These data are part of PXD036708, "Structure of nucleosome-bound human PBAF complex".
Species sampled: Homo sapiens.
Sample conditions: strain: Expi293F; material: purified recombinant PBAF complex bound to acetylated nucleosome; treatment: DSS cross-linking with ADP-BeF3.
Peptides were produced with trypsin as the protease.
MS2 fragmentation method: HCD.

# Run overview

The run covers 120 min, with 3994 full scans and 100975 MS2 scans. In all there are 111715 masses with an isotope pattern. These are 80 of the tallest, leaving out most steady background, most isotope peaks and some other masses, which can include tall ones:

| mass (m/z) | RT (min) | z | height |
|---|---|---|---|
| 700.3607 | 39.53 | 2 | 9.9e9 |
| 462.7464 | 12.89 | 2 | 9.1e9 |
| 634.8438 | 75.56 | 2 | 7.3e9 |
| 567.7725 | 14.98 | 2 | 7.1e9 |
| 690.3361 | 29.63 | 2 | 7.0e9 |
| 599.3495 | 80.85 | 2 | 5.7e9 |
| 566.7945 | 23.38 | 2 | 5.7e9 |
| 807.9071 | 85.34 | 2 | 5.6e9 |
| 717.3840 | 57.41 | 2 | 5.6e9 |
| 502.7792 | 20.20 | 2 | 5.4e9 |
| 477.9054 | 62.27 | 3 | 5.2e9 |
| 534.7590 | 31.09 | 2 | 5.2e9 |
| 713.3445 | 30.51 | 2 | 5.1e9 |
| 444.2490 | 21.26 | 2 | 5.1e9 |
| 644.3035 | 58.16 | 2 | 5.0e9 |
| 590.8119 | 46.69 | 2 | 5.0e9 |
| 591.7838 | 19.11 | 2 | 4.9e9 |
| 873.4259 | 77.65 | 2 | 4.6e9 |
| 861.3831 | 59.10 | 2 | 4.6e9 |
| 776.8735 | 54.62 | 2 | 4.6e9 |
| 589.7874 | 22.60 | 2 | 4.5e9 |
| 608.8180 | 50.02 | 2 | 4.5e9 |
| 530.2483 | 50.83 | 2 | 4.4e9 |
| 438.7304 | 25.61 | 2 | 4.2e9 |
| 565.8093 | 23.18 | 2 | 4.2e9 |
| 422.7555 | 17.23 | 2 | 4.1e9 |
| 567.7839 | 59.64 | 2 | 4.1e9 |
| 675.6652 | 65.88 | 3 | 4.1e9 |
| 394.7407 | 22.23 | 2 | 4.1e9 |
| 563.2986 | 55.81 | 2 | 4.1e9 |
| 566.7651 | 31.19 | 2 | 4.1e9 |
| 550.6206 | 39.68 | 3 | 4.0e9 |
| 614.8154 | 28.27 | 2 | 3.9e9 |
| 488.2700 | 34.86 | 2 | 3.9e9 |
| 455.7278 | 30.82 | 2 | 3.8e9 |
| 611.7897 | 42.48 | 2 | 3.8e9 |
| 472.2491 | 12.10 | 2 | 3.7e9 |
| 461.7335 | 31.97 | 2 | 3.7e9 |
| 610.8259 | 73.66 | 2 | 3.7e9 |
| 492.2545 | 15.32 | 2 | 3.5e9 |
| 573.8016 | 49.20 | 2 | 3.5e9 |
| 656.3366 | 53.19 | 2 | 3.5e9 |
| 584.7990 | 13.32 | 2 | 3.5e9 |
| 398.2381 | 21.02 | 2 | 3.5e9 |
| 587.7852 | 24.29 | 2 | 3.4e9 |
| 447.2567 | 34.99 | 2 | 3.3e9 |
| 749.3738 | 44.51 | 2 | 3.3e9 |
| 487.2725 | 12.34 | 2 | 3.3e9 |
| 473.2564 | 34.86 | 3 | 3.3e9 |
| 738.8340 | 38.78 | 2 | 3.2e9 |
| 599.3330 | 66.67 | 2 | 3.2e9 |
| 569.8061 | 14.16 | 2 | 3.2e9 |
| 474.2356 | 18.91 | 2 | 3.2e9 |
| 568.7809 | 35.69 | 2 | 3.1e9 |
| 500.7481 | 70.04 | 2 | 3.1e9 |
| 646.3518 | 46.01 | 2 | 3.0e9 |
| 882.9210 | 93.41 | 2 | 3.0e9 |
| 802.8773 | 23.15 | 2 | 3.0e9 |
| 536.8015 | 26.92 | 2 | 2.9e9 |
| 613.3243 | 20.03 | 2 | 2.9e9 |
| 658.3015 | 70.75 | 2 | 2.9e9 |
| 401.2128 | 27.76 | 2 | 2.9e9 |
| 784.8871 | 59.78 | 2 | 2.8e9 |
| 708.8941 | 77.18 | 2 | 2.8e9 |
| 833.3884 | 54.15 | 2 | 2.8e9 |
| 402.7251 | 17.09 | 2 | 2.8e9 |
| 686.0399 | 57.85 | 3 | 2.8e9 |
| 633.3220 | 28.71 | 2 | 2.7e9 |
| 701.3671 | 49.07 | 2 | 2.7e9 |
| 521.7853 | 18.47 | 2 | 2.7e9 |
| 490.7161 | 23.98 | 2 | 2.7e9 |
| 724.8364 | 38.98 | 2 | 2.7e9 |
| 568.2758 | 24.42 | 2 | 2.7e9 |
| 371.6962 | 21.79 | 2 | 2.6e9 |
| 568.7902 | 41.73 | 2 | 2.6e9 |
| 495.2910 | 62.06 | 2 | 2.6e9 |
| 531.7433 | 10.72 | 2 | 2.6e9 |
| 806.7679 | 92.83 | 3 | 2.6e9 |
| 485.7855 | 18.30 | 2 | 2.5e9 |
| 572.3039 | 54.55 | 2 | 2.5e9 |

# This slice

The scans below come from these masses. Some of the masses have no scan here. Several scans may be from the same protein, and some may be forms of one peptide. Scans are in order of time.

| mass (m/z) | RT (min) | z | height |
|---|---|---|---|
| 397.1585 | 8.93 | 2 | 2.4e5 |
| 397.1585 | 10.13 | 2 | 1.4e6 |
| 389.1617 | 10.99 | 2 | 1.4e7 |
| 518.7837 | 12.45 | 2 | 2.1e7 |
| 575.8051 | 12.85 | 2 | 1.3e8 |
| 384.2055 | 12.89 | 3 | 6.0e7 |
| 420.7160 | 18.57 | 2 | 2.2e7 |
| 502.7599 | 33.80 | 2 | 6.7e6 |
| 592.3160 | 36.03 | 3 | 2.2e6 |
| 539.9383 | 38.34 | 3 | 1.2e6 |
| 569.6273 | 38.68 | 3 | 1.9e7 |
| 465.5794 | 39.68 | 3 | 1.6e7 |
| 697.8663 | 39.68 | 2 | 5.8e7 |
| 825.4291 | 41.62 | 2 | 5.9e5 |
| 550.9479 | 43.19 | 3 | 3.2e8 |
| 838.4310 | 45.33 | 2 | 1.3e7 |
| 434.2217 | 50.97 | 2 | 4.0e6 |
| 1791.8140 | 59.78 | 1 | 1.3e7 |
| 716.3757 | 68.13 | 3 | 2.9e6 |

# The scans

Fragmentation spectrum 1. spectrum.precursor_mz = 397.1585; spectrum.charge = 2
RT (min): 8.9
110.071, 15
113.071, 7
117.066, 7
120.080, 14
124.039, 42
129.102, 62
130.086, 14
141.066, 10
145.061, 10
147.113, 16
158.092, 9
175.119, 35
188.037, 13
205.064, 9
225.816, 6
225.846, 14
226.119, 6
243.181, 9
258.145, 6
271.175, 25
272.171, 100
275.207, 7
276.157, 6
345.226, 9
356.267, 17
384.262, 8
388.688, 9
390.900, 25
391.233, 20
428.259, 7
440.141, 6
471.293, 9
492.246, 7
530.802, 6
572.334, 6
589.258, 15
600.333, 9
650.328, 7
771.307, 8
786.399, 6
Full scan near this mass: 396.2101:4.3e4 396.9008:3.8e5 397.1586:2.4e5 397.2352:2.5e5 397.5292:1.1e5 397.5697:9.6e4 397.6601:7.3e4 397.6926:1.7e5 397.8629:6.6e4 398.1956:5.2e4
Ions assigned:
mz,ion
175.12,y1 +R
272.17,y2 +P
589.26,y5 +SDD
205.06,b2 +GM(ox)
158.09,y1-NH3
141.07,b2-CH4SO
Likeliest peptide: GM(ox)SDDPR, probability 0.90
Protein: SWI/SNF-related matrix-associated actin-dependent regulator of chromatin subfamily A member 4 (SMARCA4, P51532)

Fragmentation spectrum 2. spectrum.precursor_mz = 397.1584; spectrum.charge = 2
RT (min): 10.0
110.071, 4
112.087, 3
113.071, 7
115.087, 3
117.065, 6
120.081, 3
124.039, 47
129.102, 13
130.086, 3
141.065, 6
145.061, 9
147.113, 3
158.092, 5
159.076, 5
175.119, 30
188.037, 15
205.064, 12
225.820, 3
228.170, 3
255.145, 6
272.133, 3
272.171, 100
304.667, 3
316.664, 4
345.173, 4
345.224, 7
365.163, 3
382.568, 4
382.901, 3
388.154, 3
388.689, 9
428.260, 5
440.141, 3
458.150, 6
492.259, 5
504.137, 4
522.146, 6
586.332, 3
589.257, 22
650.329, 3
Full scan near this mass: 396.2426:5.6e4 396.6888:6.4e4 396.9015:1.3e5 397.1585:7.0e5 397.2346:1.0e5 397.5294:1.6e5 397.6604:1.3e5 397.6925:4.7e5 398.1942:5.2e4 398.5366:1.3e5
The same precursor as scan 1. Recurring here: that scan's b2, y1, y2 and y5.
Ions assigned:
mz,ion
175.12,y1 +R
272.17,y2 +P
589.26,y5 +SDD
205.06,b2 +GM(ox)
522.15,b5 +SDD
158.09,y1-NH3
255.15,y2-NH3
141.07,b2-CH4SO
458.15,b5-CH4SO
504.14,b5-H2O
365.16,p-CH4SO++
388.15,p-H2O++
112.09,R-NH3 immonium
Likeliest peptide: GM(ox)SDDPR, probability 0.85
Protein: SWI/SNF-related matrix-associated actin-dependent regulator of chromatin subfamily A member 4 (SMARCA4, P51532)

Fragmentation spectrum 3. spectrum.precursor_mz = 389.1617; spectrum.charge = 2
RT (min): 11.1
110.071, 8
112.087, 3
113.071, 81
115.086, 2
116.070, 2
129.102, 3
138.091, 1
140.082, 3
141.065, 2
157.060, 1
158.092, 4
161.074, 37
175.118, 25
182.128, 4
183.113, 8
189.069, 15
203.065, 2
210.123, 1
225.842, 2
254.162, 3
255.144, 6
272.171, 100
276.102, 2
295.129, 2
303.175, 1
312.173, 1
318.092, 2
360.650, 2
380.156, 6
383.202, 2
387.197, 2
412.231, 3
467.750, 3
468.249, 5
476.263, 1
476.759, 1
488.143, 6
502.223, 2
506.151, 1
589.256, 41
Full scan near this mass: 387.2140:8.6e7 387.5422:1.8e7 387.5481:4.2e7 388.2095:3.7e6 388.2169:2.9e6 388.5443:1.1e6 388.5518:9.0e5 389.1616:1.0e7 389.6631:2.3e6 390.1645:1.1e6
Compared with scan 2, the neutral mass is about 15.99 Da lighter. Recurring here: scan 2's y1, y2 and y5. Shifted by that mass: scan 2's b2 to 189.07, b5 to 506.15.
Ions assigned:
mz,ion
175.12,y1 +R
272.17,y2 +P
387.20,y3 +D
502.22,y4 +D
589.26,y5 +S
295.13,y5++
360.65,y6++ +M
189.07,b2 +GM
276.10,b3 +S
506.15,b5 +DD
158.09,y1-NH3
254.16,y2-H2O
255.14,y2-NH3
488.14,b5-H2O
161.07,a2
380.16,p-H2O++
203.07,int. SD
318.09,int. SDD
112.09,R-NH3 immonium
Likeliest peptide: GMSDDPR, probability 0.99
Protein: SWI/SNF-related matrix-associated actin-dependent regulator of chromatin subfamily A member 4 (SMARCA4, P51532)

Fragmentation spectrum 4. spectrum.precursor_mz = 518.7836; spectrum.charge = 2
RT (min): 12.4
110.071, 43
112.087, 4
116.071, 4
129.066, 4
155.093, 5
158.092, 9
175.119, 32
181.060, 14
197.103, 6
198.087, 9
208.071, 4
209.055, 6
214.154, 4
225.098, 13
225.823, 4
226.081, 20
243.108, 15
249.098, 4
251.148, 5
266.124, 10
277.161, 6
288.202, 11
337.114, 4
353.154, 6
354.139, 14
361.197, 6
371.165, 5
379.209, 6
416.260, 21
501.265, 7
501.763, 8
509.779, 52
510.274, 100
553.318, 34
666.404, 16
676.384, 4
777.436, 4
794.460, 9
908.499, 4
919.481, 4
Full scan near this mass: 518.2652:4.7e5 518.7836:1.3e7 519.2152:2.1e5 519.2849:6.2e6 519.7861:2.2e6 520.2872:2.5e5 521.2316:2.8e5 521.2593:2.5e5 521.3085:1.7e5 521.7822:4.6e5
Ions assigned:
mz,ion
175.12,y1 +R
288.20,y2 +L
416.26,y3 +Q
553.32,y4 +H
277.16,y4++
666.40,y5 +L
794.46,y6 +Q
908.50,y7 +N
243.11,b2 +QN
371.17,b3 +Q
158.09,y1-NH3
777.44,y6-NH3
225.10,b2-H2O
226.08,b2-NH3
353.15,b3-H2O
354.14,b3-NH3
509.78,p-H2O++
510.27,p-NH3++
251.15,int. LH
266.12,int. HQ
379.21,int. QLH
110.07,H immonium
112.09,R-NH3 immonium
Likeliest peptide: QNQLHQLR, probability 0.99
Protein: SWI/SNF-related matrix-associated actin-dependent regulator of chromatin subfamily A member 4 (SMARCA4, P51532)

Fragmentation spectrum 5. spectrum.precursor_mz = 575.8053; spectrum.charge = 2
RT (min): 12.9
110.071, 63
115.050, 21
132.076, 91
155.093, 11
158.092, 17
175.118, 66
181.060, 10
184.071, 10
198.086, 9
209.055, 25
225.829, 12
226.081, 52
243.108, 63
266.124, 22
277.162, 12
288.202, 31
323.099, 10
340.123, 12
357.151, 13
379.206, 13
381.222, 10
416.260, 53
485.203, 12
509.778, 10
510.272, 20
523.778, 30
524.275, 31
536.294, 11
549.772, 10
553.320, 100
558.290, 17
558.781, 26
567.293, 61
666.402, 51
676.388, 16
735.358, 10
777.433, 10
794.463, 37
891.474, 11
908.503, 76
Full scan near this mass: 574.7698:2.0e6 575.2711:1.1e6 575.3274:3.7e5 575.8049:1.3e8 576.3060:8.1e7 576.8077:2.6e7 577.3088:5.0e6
Compared with scan 4, this peptide measures about 114.04 Da heavier. Shared peaks include that scan's y1, y2, y3, y4, y4++, y5, y6 and y7. Moved by the same mass: that scan's b2 to 357.15 (b3 here).
Ions assigned:
mz,ion
175.12,y1 +R
288.20,y2 +L
416.26,y3 +Q
553.32,y4 +H
277.16,y4++
666.40,y5 +L
794.46,y6 +Q
908.50,y7 +N
243.11,b2 +NQ
357.15,b3 +N
735.36,b6 +QLH
158.09,y1-NH3
536.29,y4-NH3
777.43,y6-NH3
891.47,y7-NH3
510.27,y8-NH3++
226.08,b2-NH3
340.12,b3-NH3
567.29,p-NH3++
266.12,int. HQ
379.21,int. QLH
110.07,H immonium
Likeliest peptide: NQNQLHQLR, probability 0.99
Protein: SWI/SNF-related matrix-associated actin-dependent regulator of chromatin subfamily A member 4 (SMARCA4, P51532)

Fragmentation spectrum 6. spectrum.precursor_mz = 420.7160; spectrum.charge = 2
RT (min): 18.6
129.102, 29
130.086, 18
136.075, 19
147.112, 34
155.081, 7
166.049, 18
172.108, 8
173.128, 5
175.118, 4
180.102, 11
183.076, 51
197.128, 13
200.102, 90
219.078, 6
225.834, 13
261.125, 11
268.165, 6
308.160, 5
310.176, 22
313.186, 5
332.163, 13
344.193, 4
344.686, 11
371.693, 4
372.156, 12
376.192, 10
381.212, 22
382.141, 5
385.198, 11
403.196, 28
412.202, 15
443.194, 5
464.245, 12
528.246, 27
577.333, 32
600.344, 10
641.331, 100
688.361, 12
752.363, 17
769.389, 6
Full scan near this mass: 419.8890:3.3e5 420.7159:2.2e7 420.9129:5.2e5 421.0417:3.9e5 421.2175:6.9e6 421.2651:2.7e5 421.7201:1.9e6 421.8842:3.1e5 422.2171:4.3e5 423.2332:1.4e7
Ions assigned:
mz,ion
147.11,y1 +K
310.18,y2 +Y
381.21,y3 +A
528.25,y4 +M(ox)
641.33,y5 +I
769.39,y6 +Q
385.20,y6++
200.10,b2 +AQ
313.19,b3 +I
129.10,y1-H2O
130.09,y1-NH3
464.25,y4-CH4SO
577.33,y5-CH4SO
752.36,y6-NH3
183.08,b2-NH3
443.19,b4-NH3
172.11,a2
412.20,p-NH3++
219.08,int. M(ox)A
261.13,int. IM(ox)
332.16,int. IM(ox)A
382.14,int. M(ox)AY
136.08,Y immonium
Likeliest peptide: AQIM(ox)AYK, probability 0.99
Protein: SWI/SNF-related matrix-associated actin-dependent regulator of chromatin subfamily A member 4 (SMARCA4, P51532)

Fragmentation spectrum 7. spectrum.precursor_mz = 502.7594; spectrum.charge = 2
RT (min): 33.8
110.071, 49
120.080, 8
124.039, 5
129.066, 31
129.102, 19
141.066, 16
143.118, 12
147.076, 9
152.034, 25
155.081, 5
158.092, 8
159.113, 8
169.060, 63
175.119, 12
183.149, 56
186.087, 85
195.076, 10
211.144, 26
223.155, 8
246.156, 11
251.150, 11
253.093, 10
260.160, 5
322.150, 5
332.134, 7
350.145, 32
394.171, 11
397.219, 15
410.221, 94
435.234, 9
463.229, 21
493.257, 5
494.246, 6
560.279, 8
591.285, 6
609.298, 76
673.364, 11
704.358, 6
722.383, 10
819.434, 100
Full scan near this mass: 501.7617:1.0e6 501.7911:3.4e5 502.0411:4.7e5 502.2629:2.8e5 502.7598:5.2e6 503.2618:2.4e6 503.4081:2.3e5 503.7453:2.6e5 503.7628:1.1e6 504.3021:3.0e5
Ions assigned:
mz,ion
147.08,y1 +Q
260.16,y2 +L
397.22,y3 +H
609.30,y5 +PD
722.38,y6 +L
819.43,y7 +P
410.22,y7++
186.09,b2 +GQ
129.07,y1-H2O
169.06,b2-NH3
158.09,a2
494.25,p-NH3++
183.15,int. PL-CO
211.14,int. PL
223.16,int. HL-CO
251.15,int. HL
253.09,int. DH
350.15,int. PDH
463.23,int. LPDH
560.28,int. PLPDH
673.36,int. PLPDHL
110.07,H immonium
Likeliest peptide: GQPLPDHLQ, probability 0.99
Protein: SWI/SNF-related matrix-associated actin-dependent regulator of chromatin subfamily A member 4 (SMARCA4, P51532)

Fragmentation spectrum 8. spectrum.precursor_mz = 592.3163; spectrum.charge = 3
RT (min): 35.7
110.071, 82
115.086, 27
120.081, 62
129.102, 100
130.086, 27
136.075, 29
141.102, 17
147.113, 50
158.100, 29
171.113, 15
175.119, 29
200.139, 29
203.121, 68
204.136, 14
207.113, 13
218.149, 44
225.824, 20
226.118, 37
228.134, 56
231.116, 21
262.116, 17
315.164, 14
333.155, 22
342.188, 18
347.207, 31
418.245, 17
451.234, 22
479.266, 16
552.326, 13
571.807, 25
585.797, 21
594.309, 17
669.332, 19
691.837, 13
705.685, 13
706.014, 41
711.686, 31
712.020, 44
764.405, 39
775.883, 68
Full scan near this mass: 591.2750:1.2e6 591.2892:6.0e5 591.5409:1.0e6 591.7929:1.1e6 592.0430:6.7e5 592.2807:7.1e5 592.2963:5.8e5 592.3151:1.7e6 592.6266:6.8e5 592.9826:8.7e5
Ions assigned:
mz,ion
147.11,y1 +K
204.14,y2 +G
342.19,b3 +RGQ
552.33,b5 +PL
764.41,b7 +PD
451.23,b8++ +H
571.81,b10++ +LQ
129.10,y1-H2O
130.09,y1-NH3
315.16,y3-NH3
110.07,H immonium
Likeliest peptide: RGQPLPDHLQMAVQGK, probability 0.90
Protein: SWI/SNF-related matrix-associated actin-dependent regulator of chromatin subfamily A member 4 (SMARCA4, P51532)

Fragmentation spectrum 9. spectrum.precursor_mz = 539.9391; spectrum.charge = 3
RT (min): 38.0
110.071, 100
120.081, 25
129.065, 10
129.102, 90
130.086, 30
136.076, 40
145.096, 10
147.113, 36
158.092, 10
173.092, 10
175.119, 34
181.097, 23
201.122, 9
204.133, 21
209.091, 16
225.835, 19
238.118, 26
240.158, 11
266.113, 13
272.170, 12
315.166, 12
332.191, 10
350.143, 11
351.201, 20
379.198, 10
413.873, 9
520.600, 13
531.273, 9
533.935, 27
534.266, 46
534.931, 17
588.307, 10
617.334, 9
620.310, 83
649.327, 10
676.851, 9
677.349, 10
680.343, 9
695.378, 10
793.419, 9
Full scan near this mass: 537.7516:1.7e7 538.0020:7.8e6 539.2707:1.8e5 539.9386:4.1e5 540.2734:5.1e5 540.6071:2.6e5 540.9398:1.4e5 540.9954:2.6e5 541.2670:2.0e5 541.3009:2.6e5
Ions assigned:
mz,ion
147.11,y1 +K
204.13,y2 +G
332.19,y3 +Q
649.33,y6 +M(ox)AV
620.31,y11++
676.85,y12++ +L
266.11,b3 +GQ(-nh3)P
379.20,b4 +L
129.10,y1-H2O
130.09,y1-NH3
315.17,y3-NH3
588.31,y11-CH4SO++
238.12,a3
351.20,a4
533.94,p-H2O+++
534.27,p-NH3+++
181.10,int. Q(-nh3)P-CO
209.09,int. Q(-nh3)P
350.14,int. PDH
110.07,H immonium
677.35,y12++ 13C
Likeliest peptide: GQ(-nh3)PLPDHLQM(ox)AVQGK, probability 0.40
Protein: SWI/SNF-related matrix-associated actin-dependent regulator of chromatin subfamily A member 4 (SMARCA4, P51532), if the peptide is right

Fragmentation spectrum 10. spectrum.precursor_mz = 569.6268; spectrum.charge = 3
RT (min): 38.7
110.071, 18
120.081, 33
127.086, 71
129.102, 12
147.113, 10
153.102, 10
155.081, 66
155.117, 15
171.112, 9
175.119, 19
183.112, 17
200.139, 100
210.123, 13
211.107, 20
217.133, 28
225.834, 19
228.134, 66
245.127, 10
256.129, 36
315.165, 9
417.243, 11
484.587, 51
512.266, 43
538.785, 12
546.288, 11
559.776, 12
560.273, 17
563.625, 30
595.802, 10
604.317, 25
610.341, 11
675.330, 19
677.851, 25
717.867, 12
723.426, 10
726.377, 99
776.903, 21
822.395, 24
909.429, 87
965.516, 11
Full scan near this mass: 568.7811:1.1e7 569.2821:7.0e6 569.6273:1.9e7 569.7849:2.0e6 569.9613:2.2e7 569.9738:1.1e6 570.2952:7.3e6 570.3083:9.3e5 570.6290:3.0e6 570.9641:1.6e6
Ions assigned:
mz,ion
175.12,y1 +R
610.34,y4 +H(cam)QL
723.43,y5 +L
604.32,y9++
677.85,y10++ +F
726.38,y11++ +P
484.59,y11+++
776.90,y12++ +T
155.08,b2 +GP
256.13,b3 +T
538.79,y8-NH3++
595.80,y9-NH3++
717.87,y11-NH3++
127.09,a2
228.13,a3
563.63,p-H2O+++
217.13,int. PF-CO
245.13,int. PF
110.07,H immonium
120.08,F immonium
Likeliest peptide: GPTPFNQNQLH(cam)QLR, probability 0.70
Protein: SWI/SNF-related matrix-associated actin-dependent regulator of chromatin subfamily A member 4 (SMARCA4, P51532), if the peptide is right

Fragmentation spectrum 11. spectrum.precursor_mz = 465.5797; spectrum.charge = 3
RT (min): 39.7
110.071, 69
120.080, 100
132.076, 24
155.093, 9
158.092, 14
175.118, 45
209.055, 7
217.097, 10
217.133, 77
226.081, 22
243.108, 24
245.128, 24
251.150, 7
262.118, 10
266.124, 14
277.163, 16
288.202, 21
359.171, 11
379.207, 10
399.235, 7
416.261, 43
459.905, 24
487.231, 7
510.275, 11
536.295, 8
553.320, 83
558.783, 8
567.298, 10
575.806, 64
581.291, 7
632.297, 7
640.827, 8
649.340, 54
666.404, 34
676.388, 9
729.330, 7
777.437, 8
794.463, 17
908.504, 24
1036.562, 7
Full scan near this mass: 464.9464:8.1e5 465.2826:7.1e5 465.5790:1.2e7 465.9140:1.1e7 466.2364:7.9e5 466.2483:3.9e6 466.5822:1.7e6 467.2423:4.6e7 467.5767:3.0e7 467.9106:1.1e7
Against scan 5, the neutral mass is about 244.12 Da heavier. The peaks in common include that scan's y1, y2, y3, y4, y4++, y5, y6 and y7. Shifted by that mass: that scan's b2 to 487.23 (b4 here).
Ions assigned:
mz,ion
175.12,y1 +R
288.20,y2 +L
416.26,y3 +Q
553.32,y4 +H
277.16,y4++
666.40,y5 +L
794.46,y6 +Q
908.50,y7 +N
1036.56,y8 +Q
575.81,y9++ +N
649.34,y10++ +F
245.13,b2 +PF
359.17,b3 +N
487.23,b4 +Q
729.33,b6 +NQ
158.09,y1-NH3
399.24,y3-NH3
536.30,y4-NH3
777.44,y6-NH3
510.28,y8-NH3++
567.30,y9-NH3++
640.83,y10-NH3++
217.13,a2
459.91,p-NH3+++
243.11,int. NQ
251.15,int. LH
262.12,int. FN
266.12,int. HQ
379.21,int. QLH
110.07,H immonium
120.08,F immonium
Likeliest peptide: PFNQNQLHQLR, probability 0.99
Protein: SWI/SNF-related matrix-associated actin-dependent regulator of chromatin subfamily A member 4 (SMARCA4, P51532)

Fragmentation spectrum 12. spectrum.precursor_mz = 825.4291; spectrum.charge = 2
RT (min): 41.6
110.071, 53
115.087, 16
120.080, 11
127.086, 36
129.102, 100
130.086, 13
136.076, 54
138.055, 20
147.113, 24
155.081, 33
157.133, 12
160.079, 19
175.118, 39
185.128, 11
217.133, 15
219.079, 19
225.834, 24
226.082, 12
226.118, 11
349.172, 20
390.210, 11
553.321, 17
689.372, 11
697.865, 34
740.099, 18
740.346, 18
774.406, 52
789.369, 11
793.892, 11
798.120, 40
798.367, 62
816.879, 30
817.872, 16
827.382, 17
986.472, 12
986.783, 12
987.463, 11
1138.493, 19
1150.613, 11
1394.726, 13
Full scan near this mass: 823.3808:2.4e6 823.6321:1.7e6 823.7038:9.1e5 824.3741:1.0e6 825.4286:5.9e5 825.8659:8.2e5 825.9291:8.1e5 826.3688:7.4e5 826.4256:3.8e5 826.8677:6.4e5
Ions assigned:
mz,ion
175.12,y1 +R
553.32,y4 +HQL
1150.61,y9
1394.73,y11 +PF
697.87,y11++
155.08,b2 +GP
127.09,a2
110.07,H immonium
120.08,F immonium
Likeliest peptide: GPTPFNQNQLHQLR, probability 0.90
Protein: SWI/SNF-related matrix-associated actin-dependent regulator of chromatin subfamily A member 4 (SMARCA4, P51532)

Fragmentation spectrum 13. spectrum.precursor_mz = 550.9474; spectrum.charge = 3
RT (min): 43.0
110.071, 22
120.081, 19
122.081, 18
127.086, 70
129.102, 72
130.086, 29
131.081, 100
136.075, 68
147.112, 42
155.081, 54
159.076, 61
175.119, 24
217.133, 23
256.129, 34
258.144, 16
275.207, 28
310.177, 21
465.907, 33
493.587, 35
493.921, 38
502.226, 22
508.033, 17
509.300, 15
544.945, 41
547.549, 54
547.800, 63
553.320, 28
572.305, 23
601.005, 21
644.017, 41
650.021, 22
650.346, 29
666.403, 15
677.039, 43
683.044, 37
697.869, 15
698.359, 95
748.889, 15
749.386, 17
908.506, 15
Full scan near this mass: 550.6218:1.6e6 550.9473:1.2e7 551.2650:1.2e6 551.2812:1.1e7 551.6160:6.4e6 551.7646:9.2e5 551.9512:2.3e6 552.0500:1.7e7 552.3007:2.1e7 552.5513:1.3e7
Relative to scan 12, this peptide measures about 0.98 Da heavier. The peaks in common include that scan's b2, y1 and y4. Moved by the same mass, divided by the ion's charge: scan 12's y11++ to 698.36.
Ions assigned:
mz,ion
175.12,y1 +R
553.32,y4 +HQL
666.40,y5 +L
908.51,y7 +NQ
698.36,y11++
465.91,y11+++
748.89,y12++ +T
155.08,b2 +GP
256.13,b3 +T
127.09,a2
544.95,p-H2O+++
110.07,H immonium
120.08,F immonium
749.39,y12++ 13C
Likeliest peptide: GPTPFN(deam)QNQLHQLR, probability 0.70; alternatively GPTPFNQ(deam)NQLHQLR, probability 0.15
Protein: SWI/SNF-related matrix-associated actin-dependent regulator of chromatin subfamily A member 4 (SMARCA4, P51532), if the peptide is right

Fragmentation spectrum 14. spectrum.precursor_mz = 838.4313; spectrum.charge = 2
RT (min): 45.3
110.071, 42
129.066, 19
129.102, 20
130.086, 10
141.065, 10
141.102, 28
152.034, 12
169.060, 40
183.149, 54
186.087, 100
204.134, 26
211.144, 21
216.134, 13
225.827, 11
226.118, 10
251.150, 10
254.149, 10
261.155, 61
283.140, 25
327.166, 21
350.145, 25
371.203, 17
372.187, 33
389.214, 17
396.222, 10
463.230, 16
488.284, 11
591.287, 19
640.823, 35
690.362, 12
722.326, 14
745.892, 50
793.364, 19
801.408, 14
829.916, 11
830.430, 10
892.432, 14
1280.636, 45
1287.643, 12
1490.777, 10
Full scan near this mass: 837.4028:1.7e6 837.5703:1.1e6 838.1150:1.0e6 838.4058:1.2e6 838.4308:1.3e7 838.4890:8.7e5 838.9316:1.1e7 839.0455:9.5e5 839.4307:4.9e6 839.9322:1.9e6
Ions assigned: no ion series assigned
Likeliest peptide: unidentified

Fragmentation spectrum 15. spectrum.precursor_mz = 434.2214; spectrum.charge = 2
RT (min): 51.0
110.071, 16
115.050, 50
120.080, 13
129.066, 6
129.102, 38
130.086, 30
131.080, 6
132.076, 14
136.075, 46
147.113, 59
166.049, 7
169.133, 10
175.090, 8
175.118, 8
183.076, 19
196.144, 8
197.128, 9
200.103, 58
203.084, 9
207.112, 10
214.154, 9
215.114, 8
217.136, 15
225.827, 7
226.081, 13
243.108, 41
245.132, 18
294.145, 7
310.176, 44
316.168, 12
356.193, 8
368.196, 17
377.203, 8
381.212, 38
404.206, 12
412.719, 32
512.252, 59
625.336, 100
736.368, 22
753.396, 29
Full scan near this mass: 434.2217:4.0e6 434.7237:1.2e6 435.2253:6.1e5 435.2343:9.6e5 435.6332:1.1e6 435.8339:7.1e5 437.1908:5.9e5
Compared with scan 6, the neutral mass is about 27.01 Da heavier. Shared peaks include that scan's y1, y2 and y3.
Ions assigned:
mz,ion
147.11,y1 +K
310.18,y2 +Y
381.21,y3 +A
512.25,y4 +M
625.34,y5 +I
753.40,y6 +Q
377.20,y6++
115.05,b1 +(carb)-A
243.11,b2 +Q
356.19,b3 +I
129.10,y1-H2O
130.09,y1-NH3
736.37,y6-NH3
226.08,b2-NH3
215.11,a2
175.09,int. MA-CO
203.08,int. MA
217.14,int. IM-CO
245.13,int. IM
316.17,int. IMA
136.08,Y immonium
Likeliest peptide: (carb)-AQIMAYK, probability 0.85
Protein: SWI/SNF-related matrix-associated actin-dependent regulator of chromatin subfamily A member 4 (SMARCA4, P51532)

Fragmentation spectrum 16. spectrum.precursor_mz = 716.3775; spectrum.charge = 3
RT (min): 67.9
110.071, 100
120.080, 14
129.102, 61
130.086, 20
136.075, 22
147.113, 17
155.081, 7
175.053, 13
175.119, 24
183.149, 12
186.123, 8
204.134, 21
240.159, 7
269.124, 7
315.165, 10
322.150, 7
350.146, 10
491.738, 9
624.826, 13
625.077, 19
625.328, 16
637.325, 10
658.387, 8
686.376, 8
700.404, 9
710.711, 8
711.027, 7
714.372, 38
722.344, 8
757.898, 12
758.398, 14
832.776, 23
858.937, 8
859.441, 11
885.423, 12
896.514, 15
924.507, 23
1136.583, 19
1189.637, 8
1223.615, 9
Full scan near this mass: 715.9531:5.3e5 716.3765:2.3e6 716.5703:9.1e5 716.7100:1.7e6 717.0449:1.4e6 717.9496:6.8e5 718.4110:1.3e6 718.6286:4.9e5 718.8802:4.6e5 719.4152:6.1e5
Ions assigned:
mz,ion
147.11,y1 +K
204.13,y2 +G
1223.62,y11
714.37,b6
924.51,b8 +PL
1136.58,b10 +PD
637.33,b11++ +H
757.90,b13++ +LQ
858.94,b15++ +MA
129.10,y1-H2O
130.09,y1-NH3
186.12,y2-H2O
315.17,y3-NH3
686.38,a6
896.51,a8
350.15,int. PDH
110.07,H immonium
758.40,b13++ 13C
859.44,b15++ 13C
Likeliest peptide: (cam)-MLARGQPLPDHLQMAVQGK, probability 0.30; alternatively M(cam)LARGQPLPDHLQMAVQGK, probability 0.05
Protein: SWI/SNF-related matrix-associated actin-dependent regulator of chromatin subfamily A member 4 (SMARCA4, P51532), if the peptide is right

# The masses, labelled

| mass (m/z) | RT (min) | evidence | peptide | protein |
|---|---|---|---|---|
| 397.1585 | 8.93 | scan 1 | GM(ox)SDDPR | SMARCA4 |
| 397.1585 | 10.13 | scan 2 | GM(ox)SDDPR | SMARCA4 |
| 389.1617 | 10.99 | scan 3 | GMSDDPR | SMARCA4 |
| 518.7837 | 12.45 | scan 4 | QNQLHQLR | SMARCA4 |
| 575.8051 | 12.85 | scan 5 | NQNQLHQLR | SMARCA4 |
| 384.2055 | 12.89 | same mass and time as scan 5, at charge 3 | NQNQLHQLR | SMARCA4 |
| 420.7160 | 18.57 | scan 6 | AQIM(ox)AYK | SMARCA4 |
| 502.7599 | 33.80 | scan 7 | GQPLPDHLQ | SMARCA4 |
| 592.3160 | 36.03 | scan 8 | RGQPLPDHLQMAVQGK | SMARCA4 |
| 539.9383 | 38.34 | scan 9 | GQ(-nh3)PLPDHLQM(ox)AVQGK (only a guess) | SMARCA4, if the peptide is right |
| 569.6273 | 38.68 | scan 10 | GPTPFNQNQLH(cam)QLR (uncertain) | SMARCA4, if the peptide is right |
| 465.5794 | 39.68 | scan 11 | PFNQNQLHQLR | SMARCA4 |
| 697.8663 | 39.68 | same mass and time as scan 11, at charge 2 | PFNQNQLHQLR | SMARCA4 |
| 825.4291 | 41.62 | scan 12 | GPTPFNQNQLHQLR | SMARCA4 |
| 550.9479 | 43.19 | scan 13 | GPTPFN(deam)QNQLHQLR (uncertain) | SMARCA4, if the peptide is right |
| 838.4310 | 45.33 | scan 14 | unknown | - |
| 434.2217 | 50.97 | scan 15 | (carb)-AQIMAYK | SMARCA4 |
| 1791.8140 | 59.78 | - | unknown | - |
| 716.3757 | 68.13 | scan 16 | (cam)-MLARGQPLPDHLQMAVQGK (only a guess) | SMARCA4, if the peptide is right |

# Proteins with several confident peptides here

- Scans 1, 2, 3, 4, 5, 6, 7, 8, 11, 12 and 15: 8 peptides of SWI/SNF-related matrix-associated actin-dependent regulator of chromatin subfamily A member 4 (SMARCA4, P51532). These scans cover residues 83-89, 168-188 and 192-207 of its 1647 residues. Scans 9, 10, 13 and 16 may belong here too.